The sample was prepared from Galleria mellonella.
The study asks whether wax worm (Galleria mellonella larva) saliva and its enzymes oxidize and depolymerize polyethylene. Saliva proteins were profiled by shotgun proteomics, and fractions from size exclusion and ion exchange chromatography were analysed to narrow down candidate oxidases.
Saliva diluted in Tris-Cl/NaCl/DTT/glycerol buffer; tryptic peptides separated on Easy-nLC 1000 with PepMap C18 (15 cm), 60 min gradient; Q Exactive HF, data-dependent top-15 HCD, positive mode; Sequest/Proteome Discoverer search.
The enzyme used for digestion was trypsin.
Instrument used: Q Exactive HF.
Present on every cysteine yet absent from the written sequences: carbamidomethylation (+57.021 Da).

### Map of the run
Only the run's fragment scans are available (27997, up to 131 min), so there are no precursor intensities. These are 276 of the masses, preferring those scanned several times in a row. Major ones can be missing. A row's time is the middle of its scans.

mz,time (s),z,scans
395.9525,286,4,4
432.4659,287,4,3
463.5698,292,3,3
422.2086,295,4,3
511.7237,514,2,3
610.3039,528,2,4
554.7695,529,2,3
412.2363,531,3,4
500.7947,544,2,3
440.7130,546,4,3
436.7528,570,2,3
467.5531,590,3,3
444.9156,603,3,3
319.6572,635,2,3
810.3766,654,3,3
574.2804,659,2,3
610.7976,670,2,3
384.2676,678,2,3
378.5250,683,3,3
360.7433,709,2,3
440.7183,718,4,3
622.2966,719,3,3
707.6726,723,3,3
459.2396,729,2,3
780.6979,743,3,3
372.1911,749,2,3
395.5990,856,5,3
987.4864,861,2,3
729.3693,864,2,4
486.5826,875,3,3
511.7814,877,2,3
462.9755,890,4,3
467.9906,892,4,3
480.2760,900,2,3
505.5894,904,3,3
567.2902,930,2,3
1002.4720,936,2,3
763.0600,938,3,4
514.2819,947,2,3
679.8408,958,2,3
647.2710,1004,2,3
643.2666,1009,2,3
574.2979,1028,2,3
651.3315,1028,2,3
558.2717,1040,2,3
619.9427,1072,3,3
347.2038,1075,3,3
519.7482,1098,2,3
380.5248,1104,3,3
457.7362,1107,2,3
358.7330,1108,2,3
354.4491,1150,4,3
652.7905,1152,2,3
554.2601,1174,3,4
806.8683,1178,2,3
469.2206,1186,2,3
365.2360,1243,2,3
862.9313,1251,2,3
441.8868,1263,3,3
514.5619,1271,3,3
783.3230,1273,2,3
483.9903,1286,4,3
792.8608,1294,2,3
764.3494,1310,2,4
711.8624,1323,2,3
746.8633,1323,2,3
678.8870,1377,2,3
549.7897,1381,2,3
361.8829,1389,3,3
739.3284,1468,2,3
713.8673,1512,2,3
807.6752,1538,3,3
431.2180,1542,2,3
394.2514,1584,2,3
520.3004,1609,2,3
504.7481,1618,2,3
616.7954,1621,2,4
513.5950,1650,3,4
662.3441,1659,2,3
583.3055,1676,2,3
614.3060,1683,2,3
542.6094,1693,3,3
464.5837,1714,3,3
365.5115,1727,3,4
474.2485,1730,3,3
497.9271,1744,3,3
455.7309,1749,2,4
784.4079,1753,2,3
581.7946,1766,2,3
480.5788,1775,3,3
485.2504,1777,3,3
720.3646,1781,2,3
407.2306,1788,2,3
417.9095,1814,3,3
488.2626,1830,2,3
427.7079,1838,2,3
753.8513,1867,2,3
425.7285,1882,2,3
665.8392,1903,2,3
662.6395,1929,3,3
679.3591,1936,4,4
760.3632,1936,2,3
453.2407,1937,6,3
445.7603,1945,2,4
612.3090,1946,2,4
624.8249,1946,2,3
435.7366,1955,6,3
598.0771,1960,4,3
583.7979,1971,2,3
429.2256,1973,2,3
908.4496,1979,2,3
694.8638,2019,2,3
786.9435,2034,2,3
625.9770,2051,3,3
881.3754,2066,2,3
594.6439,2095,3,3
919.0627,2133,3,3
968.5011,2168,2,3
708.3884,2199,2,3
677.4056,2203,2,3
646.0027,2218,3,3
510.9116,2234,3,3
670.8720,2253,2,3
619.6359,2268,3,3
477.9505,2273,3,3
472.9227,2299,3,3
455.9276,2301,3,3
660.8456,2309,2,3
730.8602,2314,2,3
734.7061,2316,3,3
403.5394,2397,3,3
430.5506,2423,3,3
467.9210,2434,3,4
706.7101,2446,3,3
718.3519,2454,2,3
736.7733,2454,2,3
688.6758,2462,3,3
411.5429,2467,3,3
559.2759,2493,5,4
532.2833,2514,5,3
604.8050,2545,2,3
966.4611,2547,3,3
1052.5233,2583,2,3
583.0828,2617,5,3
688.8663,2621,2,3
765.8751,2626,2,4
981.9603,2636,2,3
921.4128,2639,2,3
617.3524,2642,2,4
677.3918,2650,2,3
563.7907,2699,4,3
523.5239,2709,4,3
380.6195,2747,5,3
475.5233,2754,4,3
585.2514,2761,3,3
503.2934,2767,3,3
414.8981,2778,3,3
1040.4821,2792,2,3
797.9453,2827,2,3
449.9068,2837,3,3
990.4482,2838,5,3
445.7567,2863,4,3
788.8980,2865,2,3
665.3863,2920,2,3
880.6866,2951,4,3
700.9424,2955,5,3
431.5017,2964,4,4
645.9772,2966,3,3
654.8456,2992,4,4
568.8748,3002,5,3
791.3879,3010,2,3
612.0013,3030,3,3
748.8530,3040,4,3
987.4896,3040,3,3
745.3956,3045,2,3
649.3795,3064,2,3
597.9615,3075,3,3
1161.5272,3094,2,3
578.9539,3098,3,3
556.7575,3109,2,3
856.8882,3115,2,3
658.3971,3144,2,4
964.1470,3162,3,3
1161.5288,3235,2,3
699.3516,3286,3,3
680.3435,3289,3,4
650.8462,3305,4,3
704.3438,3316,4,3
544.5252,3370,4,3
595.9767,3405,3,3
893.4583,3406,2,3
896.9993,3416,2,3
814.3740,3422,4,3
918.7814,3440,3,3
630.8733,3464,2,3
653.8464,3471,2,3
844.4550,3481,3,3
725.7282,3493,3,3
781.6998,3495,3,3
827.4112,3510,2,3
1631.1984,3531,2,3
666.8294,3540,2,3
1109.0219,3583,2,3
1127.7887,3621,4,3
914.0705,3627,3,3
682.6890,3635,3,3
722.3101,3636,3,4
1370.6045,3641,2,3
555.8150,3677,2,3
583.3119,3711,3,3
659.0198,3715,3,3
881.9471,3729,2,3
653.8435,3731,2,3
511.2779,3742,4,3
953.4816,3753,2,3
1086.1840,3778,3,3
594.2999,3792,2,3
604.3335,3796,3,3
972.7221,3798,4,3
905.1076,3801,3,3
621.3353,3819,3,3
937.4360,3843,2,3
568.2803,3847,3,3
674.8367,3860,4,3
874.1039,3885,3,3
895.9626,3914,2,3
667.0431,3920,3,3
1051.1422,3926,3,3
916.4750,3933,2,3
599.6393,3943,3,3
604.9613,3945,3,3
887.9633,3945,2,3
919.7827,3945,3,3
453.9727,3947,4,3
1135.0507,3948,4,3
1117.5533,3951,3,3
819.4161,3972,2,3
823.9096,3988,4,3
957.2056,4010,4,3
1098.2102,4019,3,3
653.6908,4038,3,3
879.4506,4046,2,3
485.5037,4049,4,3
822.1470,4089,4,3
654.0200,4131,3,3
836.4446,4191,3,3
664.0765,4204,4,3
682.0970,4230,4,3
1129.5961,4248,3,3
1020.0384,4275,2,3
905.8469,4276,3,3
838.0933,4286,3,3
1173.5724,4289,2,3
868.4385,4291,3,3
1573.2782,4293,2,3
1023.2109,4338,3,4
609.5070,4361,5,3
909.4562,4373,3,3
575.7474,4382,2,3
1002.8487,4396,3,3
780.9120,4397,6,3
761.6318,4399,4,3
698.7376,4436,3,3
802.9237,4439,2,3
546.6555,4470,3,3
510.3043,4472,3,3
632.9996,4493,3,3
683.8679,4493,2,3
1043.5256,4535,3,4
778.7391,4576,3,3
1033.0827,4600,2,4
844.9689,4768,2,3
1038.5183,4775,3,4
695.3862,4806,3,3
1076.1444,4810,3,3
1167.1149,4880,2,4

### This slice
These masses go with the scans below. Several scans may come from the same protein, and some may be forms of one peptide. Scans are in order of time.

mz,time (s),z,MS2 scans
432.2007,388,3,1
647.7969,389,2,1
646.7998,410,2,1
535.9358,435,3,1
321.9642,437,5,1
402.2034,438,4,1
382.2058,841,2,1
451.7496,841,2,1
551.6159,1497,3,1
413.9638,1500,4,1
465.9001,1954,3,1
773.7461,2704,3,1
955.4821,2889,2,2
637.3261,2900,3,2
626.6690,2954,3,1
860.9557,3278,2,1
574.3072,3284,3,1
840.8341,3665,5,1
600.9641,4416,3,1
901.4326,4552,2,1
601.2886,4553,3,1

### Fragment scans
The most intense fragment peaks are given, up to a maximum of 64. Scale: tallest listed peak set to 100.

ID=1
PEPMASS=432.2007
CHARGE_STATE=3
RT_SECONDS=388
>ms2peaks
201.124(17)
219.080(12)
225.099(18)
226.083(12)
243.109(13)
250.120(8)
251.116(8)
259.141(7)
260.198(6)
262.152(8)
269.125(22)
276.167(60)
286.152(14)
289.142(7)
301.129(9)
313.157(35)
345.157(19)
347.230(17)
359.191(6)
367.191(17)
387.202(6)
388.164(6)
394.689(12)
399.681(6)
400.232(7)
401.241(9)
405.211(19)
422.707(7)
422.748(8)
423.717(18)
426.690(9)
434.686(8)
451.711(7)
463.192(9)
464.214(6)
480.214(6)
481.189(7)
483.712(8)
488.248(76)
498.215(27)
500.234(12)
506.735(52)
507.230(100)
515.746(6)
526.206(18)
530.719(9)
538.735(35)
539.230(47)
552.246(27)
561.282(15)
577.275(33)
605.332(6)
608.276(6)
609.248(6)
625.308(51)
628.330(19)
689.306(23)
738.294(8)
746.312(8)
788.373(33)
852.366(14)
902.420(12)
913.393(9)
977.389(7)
Sequence: SIQNYHM[Oxidation]ETR (99%)
Protein: Peptidoglycan-recognition protein (LOC113519541, A0ABM3MX55)
Ion assignments: 201.124 (b(2)), 259.141 (y(2)-NH3), 276.167 (y(2)), 313.157 (y(5)-CH4SO^2), 345.157 (y(5)^2), 387.202 (y(3)-H2O), 394.689 (y(6)-CH4SO^2), 405.211 (y(3)), 426.690 (y(6)^2), 451.711 (y(7)-CH4SO^2), 483.712 (y(7)^2), 488.248 (y(4)-CH4SO), 538.735 (y(8)-H2O^2), 539.230 (y(8)-NH3^2), 552.246 (y(4)), 625.308 (y(5)-CH4SO), 689.306 (y(5)), 788.373 (y(6)-CH4SO), 852.366 (y(6)), 902.420 (y(7)-CH4SO)

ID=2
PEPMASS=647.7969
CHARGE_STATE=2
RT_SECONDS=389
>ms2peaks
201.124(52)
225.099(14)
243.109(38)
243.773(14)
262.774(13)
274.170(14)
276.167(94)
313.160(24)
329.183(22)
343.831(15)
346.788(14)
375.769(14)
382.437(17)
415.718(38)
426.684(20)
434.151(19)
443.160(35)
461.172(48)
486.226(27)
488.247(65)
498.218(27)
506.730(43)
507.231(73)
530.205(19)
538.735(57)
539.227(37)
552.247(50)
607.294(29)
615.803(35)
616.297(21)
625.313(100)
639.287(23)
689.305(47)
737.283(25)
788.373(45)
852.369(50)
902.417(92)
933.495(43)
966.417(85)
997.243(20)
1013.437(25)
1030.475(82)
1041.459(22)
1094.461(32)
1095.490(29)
The same neutral mass as scan 1, in a different charge state and at about the same time. Shared peaks include that scan's b(2), y(2), y(4), y(5), y(6) and y(6)^2.
Sequence: SIQNYHM[Oxidation]ETR (99%)
Protein: Peptidoglycan-recognition protein (LOC113519541, A0ABM3MX55)
Ion assignments: 201.124 (b(2)), 276.167 (y(2)), 329.183 (b(3)), 426.684 (y(6)^2), 488.247 (y(4)-CH4SO), 538.735 (y(8)-H2O^2), 539.227 (y(8)-NH3^2), 552.247 (y(4)), 639.287 (p-NH3^2), 689.305 (y(5)), 788.373 (y(6)-CH4SO), 852.369 (y(6)), 902.417 (y(7)-CH4SO), 966.417 (y(7)), 1030.475 (y(8)-CH4SO), 1094.461 (y(8))

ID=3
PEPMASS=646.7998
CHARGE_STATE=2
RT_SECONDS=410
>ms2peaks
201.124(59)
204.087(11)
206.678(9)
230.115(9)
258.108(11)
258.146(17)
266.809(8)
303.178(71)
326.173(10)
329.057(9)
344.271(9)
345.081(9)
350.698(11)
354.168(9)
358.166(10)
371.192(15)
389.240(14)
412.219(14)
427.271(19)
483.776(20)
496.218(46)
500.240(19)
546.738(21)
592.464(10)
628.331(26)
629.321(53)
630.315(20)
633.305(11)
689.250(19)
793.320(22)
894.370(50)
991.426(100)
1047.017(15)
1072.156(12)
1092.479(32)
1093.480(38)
Sequence: TVTPTCNTDQR (99%)
Protein: Peptidoglycan-recognition protein (LOC113519541, A0ABM3MX55)
Ion assignments: 201.124 (b(2)), 303.178 (y(2)), 496.218 (y(8)^2), 546.738 (y(9)^2), 633.305 (y(5)), 793.320 (y(6)), 894.370 (y(7)), 991.426 (y(8)), 1092.479 (y(9)), 1093.480 (y(9) isotope)

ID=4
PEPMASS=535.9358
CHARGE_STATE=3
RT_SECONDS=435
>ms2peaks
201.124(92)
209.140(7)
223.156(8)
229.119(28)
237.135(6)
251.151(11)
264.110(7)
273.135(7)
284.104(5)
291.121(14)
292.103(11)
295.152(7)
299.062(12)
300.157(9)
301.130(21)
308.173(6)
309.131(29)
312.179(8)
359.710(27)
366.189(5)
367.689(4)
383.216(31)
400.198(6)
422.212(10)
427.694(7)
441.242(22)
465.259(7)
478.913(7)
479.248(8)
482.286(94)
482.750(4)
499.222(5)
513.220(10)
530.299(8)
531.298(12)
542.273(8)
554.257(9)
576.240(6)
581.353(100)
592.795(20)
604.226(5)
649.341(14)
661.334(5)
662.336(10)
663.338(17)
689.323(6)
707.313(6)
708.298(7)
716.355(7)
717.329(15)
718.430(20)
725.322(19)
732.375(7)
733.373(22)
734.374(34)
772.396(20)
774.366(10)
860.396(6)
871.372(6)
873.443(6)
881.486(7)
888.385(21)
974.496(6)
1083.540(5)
Sequence: NGHLTSDYHVVAHR (99%)
Protein: Peptidoglycan-recognition protein (LOC113519541, A0ABM3MX55)
Ion assignments: 209.140 (int HV-CO), 223.156 (int HL-CO), 237.135 (int HV), 251.151 (int HL), 273.135 (int YH-CO), 291.121 (b(3)-H2O), 292.103 (b(3)-NH3), 295.152 (y(2)-NH3), 301.130 (int YH), 308.173 (int GHL), 309.131 (b(3)), 312.179 (y(2)), 359.710 (y(6)^2), 366.189 (y(3)-NH3), 383.216 (y(3)), 400.198 (int YHV), 422.212 (b(4)), 441.242 (y(7)^2), 465.259 (y(4)-NH3), 478.913 (y(12)^3), 479.248 (y(12)^3 isotope), 482.286 (y(4)), 513.220 (b(9)^2), 542.273 (y(9)^2), 581.353 (y(5)), 592.795 (y(10)^2), 649.341 (y(11)^2), 707.313 (b(7)-H2O), 708.298 (b(7)-NH3), 725.322 (b(7)), 860.396 (a(8)), 871.372 (b(8)-NH3), 881.486 (y(7)), 888.385 (b(8)), 1083.540 (y(9))

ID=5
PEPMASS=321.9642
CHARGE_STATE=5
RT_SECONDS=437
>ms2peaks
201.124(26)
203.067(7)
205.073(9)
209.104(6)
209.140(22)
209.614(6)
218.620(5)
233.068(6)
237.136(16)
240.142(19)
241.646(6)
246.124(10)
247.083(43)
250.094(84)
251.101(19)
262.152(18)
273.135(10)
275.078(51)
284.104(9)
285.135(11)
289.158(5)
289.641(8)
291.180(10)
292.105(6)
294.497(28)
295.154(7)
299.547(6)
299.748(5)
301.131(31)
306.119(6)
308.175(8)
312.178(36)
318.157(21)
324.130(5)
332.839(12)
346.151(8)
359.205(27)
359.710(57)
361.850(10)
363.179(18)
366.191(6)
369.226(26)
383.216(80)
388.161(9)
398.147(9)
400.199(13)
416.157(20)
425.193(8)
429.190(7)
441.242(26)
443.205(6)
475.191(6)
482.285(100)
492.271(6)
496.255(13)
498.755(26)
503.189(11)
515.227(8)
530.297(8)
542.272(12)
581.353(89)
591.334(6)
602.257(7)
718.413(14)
Same neutral mass as scan 4, at another charge and at about the same time. The peaks in common include that scan's y(2), y(3), y(4), y(5), y(6)^2, y(7)^2 and y(9)^2.
Sequence: NGHLTSDYHVVAHR (99%)
Protein: Peptidoglycan-recognition protein (LOC113519541, A0ABM3MX55)
Ion assignments: 203.067 (int SD), 209.104 (int AH), 209.140 (int HV-CO), 237.136 (int HV), 240.142 (y(6)^3), 241.646 (y(4)^2), 273.135 (int YH-CO), 291.180 (y(5)^2), 292.105 (b(3)-NH3), 294.497 (y(7)^3), 295.154 (y(2)-NH3), 301.131 (int YH), 308.175 (int GHL), 312.178 (y(2)), 332.839 (y(8)^3), 359.710 (y(6)^2), 361.850 (y(9)^3), 366.191 (y(3)-NH3), 383.216 (y(3)), 400.199 (int YHV), 416.157 (int DYH), 441.242 (y(7)^2), 482.285 (y(4)), 498.755 (y(8)^2), 503.189 (int SDYH), 515.227 (int DYHV), 542.272 (y(9)^2), 581.353 (y(5)), 718.413 (y(6))

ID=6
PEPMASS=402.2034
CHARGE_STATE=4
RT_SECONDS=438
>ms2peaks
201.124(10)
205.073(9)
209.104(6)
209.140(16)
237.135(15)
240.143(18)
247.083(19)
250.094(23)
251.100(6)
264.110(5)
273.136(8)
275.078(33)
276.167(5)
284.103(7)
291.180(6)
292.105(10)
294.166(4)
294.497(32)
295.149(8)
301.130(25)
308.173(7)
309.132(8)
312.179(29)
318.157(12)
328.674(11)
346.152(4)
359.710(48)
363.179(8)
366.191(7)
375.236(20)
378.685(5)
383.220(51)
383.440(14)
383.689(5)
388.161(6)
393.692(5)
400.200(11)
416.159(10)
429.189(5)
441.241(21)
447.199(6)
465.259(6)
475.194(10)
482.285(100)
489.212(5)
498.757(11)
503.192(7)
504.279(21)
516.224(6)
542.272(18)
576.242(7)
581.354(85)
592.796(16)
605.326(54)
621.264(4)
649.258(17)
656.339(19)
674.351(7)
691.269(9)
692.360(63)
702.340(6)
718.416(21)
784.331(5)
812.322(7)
The same neutral mass as scan 5, at another charge and at about the same time. The peaks in common include that scan's y(5)^2, y(6), y(6)^2, y(6)^3, y(7)^2, y(7)^3, y(8)^2 and y(9)^2.
Sequence: NGHLTSDYHVVAHR (99%)
Protein: Peptidoglycan-recognition protein (LOC113519541, A0ABM3MX55)
Ion assignments: 209.104 (int AH), 209.140 (int HV-CO), 237.135 (int HV), 240.143 (y(6)^3), 273.136 (int YH-CO), 291.180 (y(5)^2), 292.105 (b(3)-NH3), 294.166 (y(2)-H2O), 294.497 (y(7)^3), 295.149 (y(2)-NH3), 301.130 (int YH), 308.173 (int GHL), 309.132 (b(3)), 312.179 (y(2)), 359.710 (y(6)^2), 366.191 (y(3)-NH3), 383.220 (y(3)), 400.200 (int YHV), 416.159 (int DYH), 441.241 (y(7)^2), 465.259 (y(4)-NH3), 482.285 (y(4)), 498.757 (y(8)^2), 503.192 (int SDYH), 542.272 (y(9)^2), 581.354 (y(5)), 592.796 (y(10)^2), 718.416 (y(6))

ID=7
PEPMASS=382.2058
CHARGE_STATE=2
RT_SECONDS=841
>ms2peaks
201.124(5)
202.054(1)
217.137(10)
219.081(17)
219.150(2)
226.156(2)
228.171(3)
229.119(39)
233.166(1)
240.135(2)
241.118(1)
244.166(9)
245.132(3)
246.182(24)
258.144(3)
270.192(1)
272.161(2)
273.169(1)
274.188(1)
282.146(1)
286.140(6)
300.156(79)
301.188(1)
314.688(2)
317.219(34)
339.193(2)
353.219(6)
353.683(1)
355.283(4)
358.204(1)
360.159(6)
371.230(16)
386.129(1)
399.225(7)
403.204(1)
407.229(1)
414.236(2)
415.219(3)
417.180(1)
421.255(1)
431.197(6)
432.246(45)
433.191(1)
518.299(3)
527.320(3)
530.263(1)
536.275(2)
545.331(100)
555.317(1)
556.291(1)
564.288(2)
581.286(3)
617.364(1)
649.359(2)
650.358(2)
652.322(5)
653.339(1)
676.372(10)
Sequence: SMIDAVK (99%)
Protein: Peptidoglycan-recognition protein (LOC113519541, A0ABM3MX55)
Ion assignments: 201.124 (int ID-CO), 217.137 (int MI-CO), 219.081 (b(2)), 228.171 (y(2)-H2O), 229.119 (int ID), 245.132 (int MI), 246.182 (y(2)), 273.169 (y(5)^2), 286.140 (int DAV), 300.156 (int IDA), 317.219 (y(3)), 360.159 (int MID), 399.225 (int IDAV), 414.236 (y(4)-H2O), 415.219 (y(4)-NH3), 431.197 (int MIDA), 432.246 (y(4)), 527.320 (y(5)-H2O), 545.331 (y(5)), 676.372 (y(6))

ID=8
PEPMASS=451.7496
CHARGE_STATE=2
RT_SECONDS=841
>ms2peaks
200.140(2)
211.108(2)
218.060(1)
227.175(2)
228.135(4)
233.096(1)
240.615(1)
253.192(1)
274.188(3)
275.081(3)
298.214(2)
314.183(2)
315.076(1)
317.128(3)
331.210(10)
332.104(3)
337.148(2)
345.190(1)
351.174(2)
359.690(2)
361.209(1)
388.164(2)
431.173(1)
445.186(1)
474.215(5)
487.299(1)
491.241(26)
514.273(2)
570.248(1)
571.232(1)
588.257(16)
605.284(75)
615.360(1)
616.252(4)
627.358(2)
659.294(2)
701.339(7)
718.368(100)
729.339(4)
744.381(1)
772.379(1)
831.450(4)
Sequence: ALLNCGVR (99%)
Protein: Peptidoglycan-recognition protein (LOC113519541, A0ABM3MX55)
Ion assignments: 200.140 (int LN-CO), 218.060 (int CG), 227.175 (int LL), 228.135 (int LN), 274.188 (y(2)), 275.081 (int NC), 298.214 (b(3)), 314.183 (y(3)-NH3), 317.128 (int CGV), 331.210 (y(3)), 332.104 (int NCG), 351.174 (y(6)-NH3^2), 359.690 (y(6)^2), 388.164 (int LNC), 431.173 (int NCGV), 445.186 (int LNCG), 474.215 (y(4)-NH3), 491.241 (y(4)), 588.257 (y(5)-NH3), 605.284 (y(5)), 701.339 (y(6)-NH3), 718.368 (y(6)), 831.450 (y(7))

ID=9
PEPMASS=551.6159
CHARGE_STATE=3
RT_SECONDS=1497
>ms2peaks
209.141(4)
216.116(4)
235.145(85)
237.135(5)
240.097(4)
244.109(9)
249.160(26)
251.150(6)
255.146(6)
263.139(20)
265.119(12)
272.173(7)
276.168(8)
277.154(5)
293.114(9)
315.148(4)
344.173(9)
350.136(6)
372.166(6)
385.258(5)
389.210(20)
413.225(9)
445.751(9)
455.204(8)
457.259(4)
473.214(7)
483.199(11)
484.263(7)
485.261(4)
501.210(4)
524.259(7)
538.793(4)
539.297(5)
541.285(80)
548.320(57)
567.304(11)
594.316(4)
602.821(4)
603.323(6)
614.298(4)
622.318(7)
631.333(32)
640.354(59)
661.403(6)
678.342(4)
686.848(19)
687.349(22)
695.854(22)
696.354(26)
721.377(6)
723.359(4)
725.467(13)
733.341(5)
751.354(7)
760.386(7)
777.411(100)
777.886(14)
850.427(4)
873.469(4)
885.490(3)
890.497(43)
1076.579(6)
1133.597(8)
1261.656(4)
Sequence: VYEGAGWLHVGAHTR (99%)
Protein: Peptidoglycan-recognition protein (LOC113519541, A0ABM3MX55)
Ion assignments: 209.141 (int HV-CO), 235.145 (a(2)), 237.135 (int HV), 244.109 (int GW), 251.150 (int LH), 263.139 (b(2)), 265.119 (int YE-CO), 276.168 (y(2)), 293.114 (int YE), 315.148 (int AGW), 350.136 (int YEG), 372.166 (int GAGW), 389.210 (y(7)^2), 413.225 (y(3)), 445.751 (y(8)^2), 484.263 (y(4)), 524.259 (y(5)-NH3), 538.793 (y(9)^2), 539.297 (y(9)^2 isotope), 541.285 (y(5)), 567.304 (y(10)^2), 602.821 (y(11)^2), 603.323 (y(11)^2 isotope), 631.333 (y(12)^2), 640.354 (y(6)), 686.848 (y(13)-H2O^2), 687.349 (y(13)-H2O^2 isotope), 695.854 (y(13)^2), 696.354 (y(13)^2 isotope), 760.386 (y(7)-NH3), 777.411 (y(7)), 873.469 (y(8)-NH3), 890.497 (y(8)), 1076.579 (y(9)), 1133.597 (y(10)), 1261.656 (y(12))

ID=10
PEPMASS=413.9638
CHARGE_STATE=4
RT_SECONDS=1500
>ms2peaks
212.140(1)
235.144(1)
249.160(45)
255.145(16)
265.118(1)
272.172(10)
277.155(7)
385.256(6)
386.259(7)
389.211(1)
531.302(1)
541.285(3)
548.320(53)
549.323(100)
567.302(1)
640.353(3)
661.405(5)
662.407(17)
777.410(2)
Same neutral mass as scan 9, in a different charge state and at about the same time. Shared peaks include that scan's y(5), y(6), y(7), y(7)^2 and y(10)^2.
Sequence: VYEGAGWLHVGAHTR (90%)
Protein: Peptidoglycan-recognition protein (LOC113519541, A0ABM3MX55)
Ion assignments: 235.144 (a(2)), 389.211 (y(7)^2), 541.285 (y(5)), 567.302 (y(10)^2), 640.353 (y(6)), 777.410 (y(7))

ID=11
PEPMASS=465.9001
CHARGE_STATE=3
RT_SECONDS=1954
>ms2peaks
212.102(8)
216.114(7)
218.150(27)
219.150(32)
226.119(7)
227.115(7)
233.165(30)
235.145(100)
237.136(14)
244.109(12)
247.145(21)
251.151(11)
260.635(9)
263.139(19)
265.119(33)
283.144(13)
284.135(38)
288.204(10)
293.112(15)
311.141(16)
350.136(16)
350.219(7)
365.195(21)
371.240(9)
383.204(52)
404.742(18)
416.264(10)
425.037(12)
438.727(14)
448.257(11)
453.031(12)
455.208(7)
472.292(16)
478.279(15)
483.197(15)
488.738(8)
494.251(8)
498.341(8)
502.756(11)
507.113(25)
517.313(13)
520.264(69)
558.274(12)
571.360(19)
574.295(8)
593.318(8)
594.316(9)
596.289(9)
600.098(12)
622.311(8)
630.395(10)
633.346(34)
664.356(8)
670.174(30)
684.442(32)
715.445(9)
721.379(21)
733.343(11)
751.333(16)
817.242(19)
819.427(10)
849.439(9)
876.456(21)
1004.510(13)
Relative to scan 9, this peptide measures about 257.15 Da lighter. Shared peaks include that scan's b(2). Moved by the same mass, divided by the ion's charge: scan 9's y(4) to 227.115 (y(2) here), y(5) to 284.135 (y(3) here), y(6) to 383.204 (y(4) here), y(7) to 520.264 (y(5) here), y(7)^2 to 260.635 (y(5)^2 here).
Sequence: VYEGAGWLHVGAH (99%)
Protein: Peptidoglycan-recognition protein (LOC113519541, A0ABM3MX55)
Ion assignments: 227.115 (y(2)), 235.145 (a(2)), 260.635 (y(5)^2), 263.139 (b(2)), 284.135 (y(3)), 350.136 (int YEG), 350.219 (int LHV), 365.195 (y(4)-H2O), 383.204 (y(4)), 438.727 (y(8)^2), 494.251 (int GWLH), 502.756 (y(10)^2), 520.264 (y(5)), 558.274 (y(11)-H2O^2), 633.346 (y(6)), 819.427 (y(7)), 876.456 (y(8)), 1004.510 (y(10))

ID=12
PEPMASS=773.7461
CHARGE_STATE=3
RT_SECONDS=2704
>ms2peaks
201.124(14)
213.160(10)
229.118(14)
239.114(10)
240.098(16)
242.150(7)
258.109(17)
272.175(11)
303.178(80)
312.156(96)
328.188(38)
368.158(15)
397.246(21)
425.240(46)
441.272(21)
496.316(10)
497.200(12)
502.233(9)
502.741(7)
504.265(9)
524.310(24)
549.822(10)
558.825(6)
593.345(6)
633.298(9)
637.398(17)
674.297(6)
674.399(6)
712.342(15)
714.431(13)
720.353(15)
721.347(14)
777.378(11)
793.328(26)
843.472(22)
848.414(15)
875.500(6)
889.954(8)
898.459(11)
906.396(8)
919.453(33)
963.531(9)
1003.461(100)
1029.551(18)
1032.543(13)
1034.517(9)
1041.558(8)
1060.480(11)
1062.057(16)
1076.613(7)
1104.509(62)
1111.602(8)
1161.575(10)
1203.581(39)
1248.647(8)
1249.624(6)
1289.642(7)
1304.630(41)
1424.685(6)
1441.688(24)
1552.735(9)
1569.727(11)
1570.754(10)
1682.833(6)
Sequence: PVDLVIIQHTVTPICNTDQR (99%)
Protein: a variant or close relative of Peptidoglycan-recognition protein (LOC113519541, A0ABM3MX55)
Ion assignments: 201.124 (int TV), 213.160 (int LV), 229.118 (int DL), 239.114 (int HT), 242.150 (int IQ), 303.178 (y(2)), 312.156 (b(3)), 328.188 (int VDL), 397.246 (a(4)), 425.240 (b(4)), 441.272 (int DLVI), 496.316 (a(5)), 502.233 (y(8)^2), 524.310 (b(5)), 549.822 (b(10)-H2O^2), 558.825 (b(10)^2), 633.298 (y(5)), 637.398 (b(6)), 712.342 (y(12)-H2O^2), 721.347 (y(12)^2), 793.328 (y(6)), 889.954 (y(15)-NH3^2), 898.459 (y(15)^2), 1003.461 (y(8)), 1062.057 (y(18)^2), 1104.509 (y(9)), 1111.602 (y(19)^2), 1203.581 (y(10)), 1304.630 (y(11)), 1441.688 (y(12)), 1552.735 (y(13)-NH3), 1569.727 (y(13)), 1682.833 (y(14))

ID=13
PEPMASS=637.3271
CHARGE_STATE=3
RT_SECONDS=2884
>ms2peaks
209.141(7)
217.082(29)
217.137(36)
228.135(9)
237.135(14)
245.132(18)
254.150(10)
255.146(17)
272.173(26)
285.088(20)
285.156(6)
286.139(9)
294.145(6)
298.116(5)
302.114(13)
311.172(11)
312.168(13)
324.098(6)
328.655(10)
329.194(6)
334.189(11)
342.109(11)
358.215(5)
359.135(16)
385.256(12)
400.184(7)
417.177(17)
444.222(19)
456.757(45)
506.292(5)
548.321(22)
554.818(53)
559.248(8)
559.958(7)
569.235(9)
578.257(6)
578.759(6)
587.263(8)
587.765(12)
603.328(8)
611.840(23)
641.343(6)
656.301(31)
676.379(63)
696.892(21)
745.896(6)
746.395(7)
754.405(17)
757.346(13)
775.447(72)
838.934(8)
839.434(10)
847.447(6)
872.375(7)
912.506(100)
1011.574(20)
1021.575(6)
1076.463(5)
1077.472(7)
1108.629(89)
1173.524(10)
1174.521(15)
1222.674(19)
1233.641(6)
Sequence: SEWDGLNPVHVQYLPR (99%)
Protein: Peptidoglycan-recognition protein (LOC113519541, A0ABM3MX55)
Ion assignments: 209.141 (int VH-CO), 217.082 (b(2)), 228.135 (int LN), 237.135 (int VH), 255.146 (y(2)-NH3), 272.173 (y(2)), 285.156 (int GLN), 286.139 (int DGL), 302.114 (int WD), 311.172 (int NPV), 334.189 (int PVH), 359.135 (int WDG), 385.256 (y(3)), 400.184 (int DGLN), 456.757 (y(7)^2), 506.292 (y(8)^2), 548.321 (y(4)), 554.818 (y(9)^2), 603.328 (y(10)-NH3^2), 611.840 (y(10)^2), 676.379 (y(5)), 696.892 (y(12)^2), 745.896 (y(13)-NH3^2), 746.395 (y(13)-NH3^2 isotope), 754.405 (y(13)^2), 775.447 (y(6)), 838.934 (y(14)-NH3^2), 839.434 (y(14)-NH3^2 isotope), 847.447 (y(14)^2), 912.506 (y(7)), 1011.574 (y(8)), 1108.629 (y(9)), 1222.674 (y(10))

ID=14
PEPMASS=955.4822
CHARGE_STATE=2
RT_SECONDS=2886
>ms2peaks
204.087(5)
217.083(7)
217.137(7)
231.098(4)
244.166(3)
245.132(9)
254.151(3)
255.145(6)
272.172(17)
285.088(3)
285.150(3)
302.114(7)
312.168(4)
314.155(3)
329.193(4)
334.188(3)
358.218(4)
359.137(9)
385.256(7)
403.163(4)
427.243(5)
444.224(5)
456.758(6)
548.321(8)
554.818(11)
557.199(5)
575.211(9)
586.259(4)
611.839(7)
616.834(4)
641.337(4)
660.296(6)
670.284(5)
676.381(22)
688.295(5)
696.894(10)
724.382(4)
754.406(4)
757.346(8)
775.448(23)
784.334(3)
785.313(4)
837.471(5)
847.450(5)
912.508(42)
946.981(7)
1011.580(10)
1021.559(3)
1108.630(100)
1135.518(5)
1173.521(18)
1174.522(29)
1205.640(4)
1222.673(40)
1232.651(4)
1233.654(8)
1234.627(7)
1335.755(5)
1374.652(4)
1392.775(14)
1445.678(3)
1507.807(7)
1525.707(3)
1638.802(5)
The same neutral mass as scan 13, at another charge and at about the same time. The peaks in common include scan 13's y(8), y(9), y(9)^2, y(10), y(10)^2, y(12)^2, y(13)^2 and y(14)^2.
Sequence: SEWDGLNPVHVQYLPR (99%)
Protein: Peptidoglycan-recognition protein (LOC113519541, A0ABM3MX55)
Ion assignments: 217.083 (b(2)), 255.145 (y(2)-NH3), 272.172 (y(2)), 302.114 (int WD), 334.188 (int PVH), 359.137 (int WDG), 385.256 (y(3)), 403.163 (b(3)), 548.321 (y(4)), 554.818 (y(9)^2), 557.199 (b(5)-H2O), 575.211 (b(5)), 611.839 (y(10)^2), 660.296 (a(6)), 670.284 (b(6)-H2O), 676.381 (y(5)), 688.295 (b(6)), 696.894 (y(12)^2), 724.382 (int PVHVQY), 754.406 (y(13)^2), 775.448 (y(6)), 784.334 (b(7)-H2O), 785.313 (b(7)-NH3), 847.450 (y(14)^2), 912.508 (y(7)), 1011.580 (y(8)), 1108.630 (y(9)), 1135.518 (b(10)), 1205.640 (y(10)-NH3), 1222.673 (y(10)), 1335.755 (y(11)), 1392.775 (y(12)), 1507.807 (y(13)), 1525.707 (b(13)), 1638.802 (b(14))

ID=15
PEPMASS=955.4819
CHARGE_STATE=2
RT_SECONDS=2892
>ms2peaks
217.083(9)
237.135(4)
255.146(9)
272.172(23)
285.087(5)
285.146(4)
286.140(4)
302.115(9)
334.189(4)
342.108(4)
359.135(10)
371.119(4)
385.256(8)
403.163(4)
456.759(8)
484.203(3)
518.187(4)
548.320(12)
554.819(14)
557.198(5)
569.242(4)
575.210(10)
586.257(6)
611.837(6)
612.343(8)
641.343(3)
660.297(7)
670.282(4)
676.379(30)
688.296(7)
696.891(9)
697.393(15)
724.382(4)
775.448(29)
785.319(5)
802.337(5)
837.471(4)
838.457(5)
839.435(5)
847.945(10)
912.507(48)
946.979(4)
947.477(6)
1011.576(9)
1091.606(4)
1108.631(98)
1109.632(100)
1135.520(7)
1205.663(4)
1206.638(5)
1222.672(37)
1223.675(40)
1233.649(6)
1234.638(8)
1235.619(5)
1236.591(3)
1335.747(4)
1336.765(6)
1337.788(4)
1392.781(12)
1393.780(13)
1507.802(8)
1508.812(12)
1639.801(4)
The same precursor as scan 14 and at about the same time. Recurring here: scan 14's y(9), y(9)^2, y(10), y(10)^2, y(11), y(12), y(12)^2 and y(13).
Sequence: SEWDGLNPVHVQYLPR (99%)
Protein: Peptidoglycan-recognition protein (LOC113519541, A0ABM3MX55)
Ion assignments: 217.083 (b(2)), 237.135 (int VH), 255.146 (y(2)-NH3), 272.172 (y(2)), 286.140 (int DGL), 302.115 (int WD), 334.189 (int PVH), 359.135 (int WDG), 385.256 (y(3)), 403.163 (b(3)), 518.187 (b(4)), 548.320 (y(4)), 554.819 (y(9)^2), 557.198 (b(5)-H2O), 575.210 (b(5)), 611.837 (y(10)^2), 612.343 (y(10)^2 isotope), 660.297 (a(6)), 670.282 (b(6)-H2O), 676.379 (y(5)), 688.296 (b(6)), 696.891 (y(12)^2), 724.382 (int PVHVQY), 775.448 (y(6)), 785.319 (b(7)-NH3), 802.337 (b(7)), 912.507 (y(7)), 946.979 (p-NH3^2), 947.477 (p-NH3^2 isotope), 1011.576 (y(8)), 1091.606 (y(9)-NH3), 1108.631 (y(9)), 1109.632 (y(9) isotope), 1135.520 (b(10)), 1222.672 (y(10)), 1223.675 (y(10) isotope), 1335.747 (y(11)), 1392.781 (y(12)), 1393.780 (y(12) isotope), 1507.802 (y(13)), 1508.812 (y(13) isotope)

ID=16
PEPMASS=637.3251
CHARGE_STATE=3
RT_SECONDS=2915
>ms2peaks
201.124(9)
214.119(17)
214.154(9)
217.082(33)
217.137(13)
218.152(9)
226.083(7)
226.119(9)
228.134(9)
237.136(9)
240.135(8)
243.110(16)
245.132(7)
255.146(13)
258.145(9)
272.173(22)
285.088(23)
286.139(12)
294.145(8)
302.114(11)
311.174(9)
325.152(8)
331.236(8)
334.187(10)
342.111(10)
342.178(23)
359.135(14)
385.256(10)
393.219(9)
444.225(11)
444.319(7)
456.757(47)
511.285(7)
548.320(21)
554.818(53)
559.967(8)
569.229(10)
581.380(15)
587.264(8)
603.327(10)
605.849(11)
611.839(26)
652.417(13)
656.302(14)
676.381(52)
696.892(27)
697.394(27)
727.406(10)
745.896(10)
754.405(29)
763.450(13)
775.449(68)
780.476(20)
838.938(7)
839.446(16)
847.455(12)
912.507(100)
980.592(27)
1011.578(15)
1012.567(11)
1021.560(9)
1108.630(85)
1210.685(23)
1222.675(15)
The same neutral mass as scan 14, in a different charge state and at about the same time. Recurring here: that scan's y(7), y(8), y(9), y(9)^2, y(10), y(10)^2, y(12)^2 and y(13)^2.
Sequence: SEWDGLNPVHVQYLPR (99%)
Protein: Peptidoglycan-recognition protein (LOC113519541, A0ABM3MX55)
Ion assignments: 217.082 (b(2)), 228.134 (int LN), 237.136 (int VH), 255.146 (y(2)-NH3), 272.173 (y(2)), 286.139 (int DGL), 302.114 (int WD), 311.174 (int NPV), 334.187 (int PVH), 359.135 (int WDG), 385.256 (y(3)), 456.757 (y(7)^2), 548.320 (y(4)), 554.818 (y(9)^2), 603.327 (y(10)-NH3^2), 611.839 (y(10)^2), 676.381 (y(5)), 696.892 (y(12)^2), 697.394 (y(12)^2 isotope), 745.896 (y(13)-NH3^2), 754.405 (y(13)^2), 775.449 (y(6)), 838.938 (y(14)-NH3^2), 912.507 (y(7)), 1011.578 (y(8)), 1108.630 (y(9)), 1222.675 (y(10))

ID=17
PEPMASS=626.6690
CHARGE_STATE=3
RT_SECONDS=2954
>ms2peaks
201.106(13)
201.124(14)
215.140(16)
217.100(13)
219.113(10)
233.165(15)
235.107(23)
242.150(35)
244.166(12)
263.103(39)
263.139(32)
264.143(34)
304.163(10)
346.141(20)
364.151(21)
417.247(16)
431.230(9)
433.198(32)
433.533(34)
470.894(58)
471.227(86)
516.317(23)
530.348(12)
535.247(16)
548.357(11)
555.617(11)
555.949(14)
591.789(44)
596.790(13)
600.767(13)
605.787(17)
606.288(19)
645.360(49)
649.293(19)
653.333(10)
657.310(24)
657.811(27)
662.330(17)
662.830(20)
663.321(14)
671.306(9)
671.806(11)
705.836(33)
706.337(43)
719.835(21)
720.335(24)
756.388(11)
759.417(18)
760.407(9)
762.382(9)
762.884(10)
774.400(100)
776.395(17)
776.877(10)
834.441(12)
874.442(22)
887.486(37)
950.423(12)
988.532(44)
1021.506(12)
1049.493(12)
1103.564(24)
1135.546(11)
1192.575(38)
Sequence: ALGIAFIGNFNN[Deamidated]DQVKR (55%) / ALGIAFIGNFN[Deamidated]NDQVKR (40%)
Protein: Peptidoglycan-recognition protein (LOC113519541, A0ABM3MX55)
Ion assignments for the first candidate: 242.150 (b(3)), 530.348 (y(4)), 596.790 (y(10)^2), 645.360 (y(5)), 653.333 (y(11)^2), 760.407 (y(6)), 762.382 (y(13)^2), 762.884 (y(13)^2 isotope), 874.442 (y(7)), 1021.506 (y(8)), 1135.546 (y(9)), 1192.575 (y(10))

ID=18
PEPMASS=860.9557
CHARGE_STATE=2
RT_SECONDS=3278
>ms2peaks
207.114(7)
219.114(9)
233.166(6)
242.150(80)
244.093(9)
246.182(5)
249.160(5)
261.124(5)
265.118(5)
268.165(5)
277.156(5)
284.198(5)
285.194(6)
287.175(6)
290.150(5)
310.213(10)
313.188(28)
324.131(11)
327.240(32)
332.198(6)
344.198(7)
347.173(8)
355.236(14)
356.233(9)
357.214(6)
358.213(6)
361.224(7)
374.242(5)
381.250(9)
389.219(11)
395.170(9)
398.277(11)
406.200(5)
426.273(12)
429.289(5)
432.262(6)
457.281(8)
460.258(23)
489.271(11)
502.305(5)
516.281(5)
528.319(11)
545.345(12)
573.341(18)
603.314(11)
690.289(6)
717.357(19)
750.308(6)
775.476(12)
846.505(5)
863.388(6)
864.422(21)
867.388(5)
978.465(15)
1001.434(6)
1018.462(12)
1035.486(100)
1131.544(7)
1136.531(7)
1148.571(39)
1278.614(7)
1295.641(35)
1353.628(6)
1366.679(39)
Sequence: ALGIAFIGNFNNDQVK (99%)
Protein: Peptidoglycan-recognition protein (LOC113519541, A0ABM3MX55)
Ion assignments: 219.114 (int AF), 242.150 (b(3)), 244.093 (int DQ), 246.182 (y(2)), 284.198 (int LGI), 327.240 (a(4)), 332.198 (int IAF), 355.236 (b(4)), 357.214 (y(3)-NH3), 374.242 (y(3)), 389.219 (int GIAF), 398.277 (a(5)), 426.273 (b(5)), 489.271 (y(4)), 545.345 (a(6)), 573.341 (b(6)), 603.314 (y(5)), 717.357 (y(6)), 864.422 (y(7)), 978.465 (y(8)), 1018.462 (y(9)-NH3), 1035.486 (y(9)), 1131.544 (y(10)-NH3), 1148.571 (y(10)), 1278.614 (y(11)-NH3), 1295.641 (y(11)), 1366.679 (y(12))

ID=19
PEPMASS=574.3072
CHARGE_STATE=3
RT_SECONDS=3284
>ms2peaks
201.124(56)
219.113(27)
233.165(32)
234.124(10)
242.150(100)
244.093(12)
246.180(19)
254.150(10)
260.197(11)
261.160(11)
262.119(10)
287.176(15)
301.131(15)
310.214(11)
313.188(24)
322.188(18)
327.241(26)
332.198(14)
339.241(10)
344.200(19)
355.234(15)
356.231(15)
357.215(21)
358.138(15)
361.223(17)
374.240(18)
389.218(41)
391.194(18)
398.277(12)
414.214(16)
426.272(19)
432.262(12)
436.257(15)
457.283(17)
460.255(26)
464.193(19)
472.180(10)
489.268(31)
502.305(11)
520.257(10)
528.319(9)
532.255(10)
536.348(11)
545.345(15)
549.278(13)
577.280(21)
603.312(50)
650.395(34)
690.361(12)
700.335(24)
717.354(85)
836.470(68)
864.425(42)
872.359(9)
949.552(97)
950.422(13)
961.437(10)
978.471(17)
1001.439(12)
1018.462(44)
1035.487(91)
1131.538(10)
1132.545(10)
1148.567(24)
The same neutral mass as scan 18, in a different charge state and at about the same time. Shared peaks include that scan's y(3), y(4), y(5), y(6), y(7), y(8), y(9) and y(10).
Sequence: ALGIAFIGNFNNDQVK (99%)
Protein: Peptidoglycan-recognition protein (LOC113519541, A0ABM3MX55)
Ion assignments: 219.113 (int AF), 233.165 (int FI-CO), 234.124 (int NF-CO), 242.150 (b(3)), 244.093 (int DQ), 246.180 (y(2)), 261.160 (int FI), 262.119 (int NF), 327.241 (a(4)), 332.198 (int IAF), 355.234 (b(4)), 356.231 (y(3)-H2O), 357.215 (y(3)-NH3), 358.138 (int NDQ), 374.240 (y(3)), 389.218 (int GIAF), 398.277 (a(5)), 426.272 (b(5)), 472.180 (int NNDQ), 489.268 (y(4)), 603.312 (y(5)), 717.354 (y(6)), 864.425 (y(7)), 961.437 (y(8)-NH3), 978.471 (y(8)), 1018.462 (y(9)-NH3), 1035.487 (y(9)), 1131.538 (y(10)-NH3), 1132.545 (y(10)-NH3 isotope), 1148.567 (y(10))

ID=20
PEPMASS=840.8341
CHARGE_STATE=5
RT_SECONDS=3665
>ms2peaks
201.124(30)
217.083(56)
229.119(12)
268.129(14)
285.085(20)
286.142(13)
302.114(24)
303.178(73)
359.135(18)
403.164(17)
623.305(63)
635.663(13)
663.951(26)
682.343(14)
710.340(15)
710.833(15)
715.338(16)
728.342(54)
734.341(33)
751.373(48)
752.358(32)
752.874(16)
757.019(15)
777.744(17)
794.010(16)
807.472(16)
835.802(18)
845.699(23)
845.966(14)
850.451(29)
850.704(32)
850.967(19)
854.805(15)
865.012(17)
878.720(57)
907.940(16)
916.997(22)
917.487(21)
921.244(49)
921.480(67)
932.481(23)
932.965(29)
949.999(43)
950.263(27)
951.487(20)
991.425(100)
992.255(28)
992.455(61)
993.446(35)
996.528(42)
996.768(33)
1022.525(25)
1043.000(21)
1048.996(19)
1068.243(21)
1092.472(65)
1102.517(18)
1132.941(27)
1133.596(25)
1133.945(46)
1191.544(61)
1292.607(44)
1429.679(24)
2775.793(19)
Sequence: SEWDGLNPVHVQYLPRPVDLVIIQHTVTPTCNTDQR with an M+2 precursor (85%) / none of these (15%)
Protein: Peptidoglycan-recognition protein (LOC113519541, A0ABM3MX55)
Ion assignments: 217.083 (b(2)), 286.142 (int DGL), 303.178 (y(2)), 359.135 (int WDG), 403.164 (b(3)), 715.338 (y(12)^2), 932.965 (y(16)-H2O^2), 991.425 (y(8)), 1092.472 (y(9)), 1132.941 (y(29)^3), 1191.544 (y(10)), 1292.607 (y(11))

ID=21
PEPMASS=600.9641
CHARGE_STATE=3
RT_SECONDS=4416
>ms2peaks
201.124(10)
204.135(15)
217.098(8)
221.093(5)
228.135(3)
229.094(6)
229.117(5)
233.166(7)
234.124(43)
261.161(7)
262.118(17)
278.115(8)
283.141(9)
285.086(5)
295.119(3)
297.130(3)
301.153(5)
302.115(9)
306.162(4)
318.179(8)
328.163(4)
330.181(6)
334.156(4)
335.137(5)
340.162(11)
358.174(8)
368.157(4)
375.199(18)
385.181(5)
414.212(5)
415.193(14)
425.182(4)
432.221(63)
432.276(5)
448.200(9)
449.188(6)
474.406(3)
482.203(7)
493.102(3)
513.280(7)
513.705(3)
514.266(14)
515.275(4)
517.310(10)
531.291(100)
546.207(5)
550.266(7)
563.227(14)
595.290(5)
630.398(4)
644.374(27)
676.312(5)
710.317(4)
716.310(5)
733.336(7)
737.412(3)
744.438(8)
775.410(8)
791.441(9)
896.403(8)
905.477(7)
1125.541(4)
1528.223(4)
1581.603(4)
Sequence: NFWDIGYNFIVGGNGK (99%)
Protein: Peptidoglycan-recognition protein (LOC113519541, A0ABM3MX55)
Ion assignments: 201.124 (int DI-CO), 204.135 (y(2)), 221.093 (int GY), 229.094 (int GGN), 229.117 (int DI), 233.166 (int FI-CO), 234.124 (a(2)), 261.161 (int FI), 262.118 (b(2)), 278.115 (int YN), 301.153 (y(3)-NH3), 302.115 (int WD), 306.162 (int FW-CO), 318.179 (y(3)), 328.163 (int VGGN), 334.156 (int FW), 335.137 (int GYN), 358.174 (y(4)-NH3), 375.199 (y(4)), 415.193 (y(5)-NH3), 425.182 (int YNF), 432.221 (y(5)), 448.200 (b(3)), 482.203 (int GYNF), 514.266 (y(6)-NH3), 531.291 (y(6)), 563.227 (b(4)), 595.290 (p-NH3^3), 644.374 (y(7)), 676.312 (b(5)), 716.310 (b(6)-NH3), 733.336 (b(6)), 791.441 (y(8)), 896.403 (b(7)), 905.477 (y(9))

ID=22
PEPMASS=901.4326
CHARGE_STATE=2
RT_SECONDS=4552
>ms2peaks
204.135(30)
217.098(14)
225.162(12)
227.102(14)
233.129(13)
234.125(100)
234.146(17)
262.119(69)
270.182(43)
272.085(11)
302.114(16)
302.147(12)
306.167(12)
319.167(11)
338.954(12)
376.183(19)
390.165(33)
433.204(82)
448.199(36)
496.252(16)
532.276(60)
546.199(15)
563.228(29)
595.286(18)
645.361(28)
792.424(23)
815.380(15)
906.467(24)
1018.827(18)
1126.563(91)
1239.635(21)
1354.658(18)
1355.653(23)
Compared with scan 21, the neutral mass is about 0.98 Da heavier. Shared peaks include that scan's b(2), b(3), b(4) and y(2). Moved by the same mass: that scan's y(3) to 319.167, y(4) to 376.183, y(5) to 433.204, y(6) to 532.276, y(7) to 645.361.
Sequence: NFWDIGYNFIVGGN[Deamidated]GK (98%)
Protein: Peptidoglycan-recognition protein (LOC113519541, A0ABM3MX55)
Ion assignments: 204.135 (y(2)), 234.125 (a(2)), 262.119 (b(2)), 270.182 (int IVG), 302.114 (int WD), 319.167 (y(3)), 376.183 (y(4)), 433.204 (y(5)), 448.199 (b(3)), 532.276 (y(6)), 546.199 (b(4)-NH3), 563.228 (b(4)), 645.361 (y(7)), 792.424 (y(8)), 906.467 (y(9)), 1126.563 (y(11)), 1239.635 (y(12)), 1354.658 (y(13)), 1355.653 (y(13) isotope)

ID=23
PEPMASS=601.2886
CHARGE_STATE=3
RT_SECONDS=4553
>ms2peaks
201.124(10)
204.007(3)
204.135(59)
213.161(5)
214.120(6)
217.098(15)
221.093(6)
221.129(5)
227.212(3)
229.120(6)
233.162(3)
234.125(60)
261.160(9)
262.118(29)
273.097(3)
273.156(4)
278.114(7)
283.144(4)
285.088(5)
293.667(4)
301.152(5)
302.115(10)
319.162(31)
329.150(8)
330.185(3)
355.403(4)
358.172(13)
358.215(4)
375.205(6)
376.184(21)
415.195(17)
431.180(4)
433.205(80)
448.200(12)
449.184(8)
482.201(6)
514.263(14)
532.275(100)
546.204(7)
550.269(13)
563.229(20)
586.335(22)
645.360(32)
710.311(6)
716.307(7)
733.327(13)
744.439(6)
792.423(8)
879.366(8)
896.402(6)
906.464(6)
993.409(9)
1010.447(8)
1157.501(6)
Same neutral mass as scan 22, at another charge and at about the same time. Recurring here: that scan's y(2), y(3), y(4), y(5), y(6), y(7), y(8) and y(9).
Sequence: NFWDIGYNFIVGGN[Deamidated]GK (99%)
Protein: Peptidoglycan-recognition protein (LOC113519541, A0ABM3MX55)
Ion assignments: 201.124 (int DI-CO), 204.135 (y(2)), 213.161 (int IV), 214.120 (int VGG), 221.093 (int GY), 229.120 (int DI), 234.125 (a(2)), 261.160 (int FI), 262.118 (b(2)), 278.114 (int YN), 301.152 (y(3)-H2O), 302.115 (int WD), 319.162 (y(3)), 358.172 (y(4)-H2O), 375.205 (int NFI), 376.184 (y(4)), 431.180 (b(3)-NH3), 433.205 (y(5)), 448.200 (b(3)), 449.184 (int FWD), 532.275 (y(6)), 546.204 (b(4)-NH3), 563.229 (b(4)), 645.360 (y(7)), 716.307 (b(6)-NH3), 733.327 (b(6)), 792.423 (y(8)), 879.366 (b(7)-NH3), 896.402 (b(7)), 906.464 (y(9)), 993.409 (b(8)-NH3), 1010.447 (b(8)), 1157.501 (b(9))

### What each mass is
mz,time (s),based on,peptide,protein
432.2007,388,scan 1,SIQNYHM[Oxidation]ETR,Peptidoglycan-recognition protein (A0ABM3MX55)
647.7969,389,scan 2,SIQNYHM[Oxidation]ETR,Peptidoglycan-recognition protein (A0ABM3MX55)
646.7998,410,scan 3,TVTPTCNTDQR,Peptidoglycan-recognition protein (A0ABM3MX55)
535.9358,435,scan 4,NGHLTSDYHVVAHR,Peptidoglycan-recognition protein (A0ABM3MX55)
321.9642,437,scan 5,NGHLTSDYHVVAHR,Peptidoglycan-recognition protein (A0ABM3MX55)
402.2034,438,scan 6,NGHLTSDYHVVAHR,Peptidoglycan-recognition protein (A0ABM3MX55)
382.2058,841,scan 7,SMIDAVK,Peptidoglycan-recognition protein (A0ABM3MX55)
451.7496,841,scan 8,ALLNCGVR,Peptidoglycan-recognition protein (A0ABM3MX55)
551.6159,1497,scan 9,VYEGAGWLHVGAHTR,Peptidoglycan-recognition protein (A0ABM3MX55)
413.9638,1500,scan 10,VYEGAGWLHVGAHTR,Peptidoglycan-recognition protein (A0ABM3MX55)
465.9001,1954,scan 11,VYEGAGWLHVGAH,Peptidoglycan-recognition protein (A0ABM3MX55)
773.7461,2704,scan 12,PVDLVIIQHTVTPICNTDQR,a variant or close relative of Peptidoglycan-recognition protein (A0ABM3MX55)
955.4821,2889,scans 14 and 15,SEWDGLNPVHVQYLPR,Peptidoglycan-recognition protein (A0ABM3MX55)
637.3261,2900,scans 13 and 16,SEWDGLNPVHVQYLPR,Peptidoglycan-recognition protein (A0ABM3MX55)
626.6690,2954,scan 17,ALGIAFIGNFNN[Deamidated]DQVKR (site uncertain),Peptidoglycan-recognition protein (A0ABM3MX55)
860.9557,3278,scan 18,ALGIAFIGNFNNDQVK,Peptidoglycan-recognition protein (A0ABM3MX55)
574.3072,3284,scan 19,ALGIAFIGNFNNDQVK,Peptidoglycan-recognition protein (A0ABM3MX55)
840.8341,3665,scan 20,SEWDGLNPVHVQYLPRPVDLVIIQHTVTPTCNTDQR with an M+2 precursor,Peptidoglycan-recognition protein (A0ABM3MX55)
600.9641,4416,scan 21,NFWDIGYNFIVGGNGK,Peptidoglycan-recognition protein (A0ABM3MX55)
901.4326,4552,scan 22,NFWDIGYNFIVGGN[Deamidated]GK,Peptidoglycan-recognition protein (A0ABM3MX55)
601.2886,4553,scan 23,NFWDIGYNFIVGGN[Deamidated]GK,Peptidoglycan-recognition protein (A0ABM3MX55)

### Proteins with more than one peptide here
- Scans 1, 2, 3, 4, 5, 6, 7, 8, 9, 10, 11, 12, 13, 14, 15, 16, 17, 18, 19, 20, 21, 22 and 23: 13 peptides of Peptidoglycan-recognition protein (LOC113519541, A0ABM3MX55) or of its close relatives.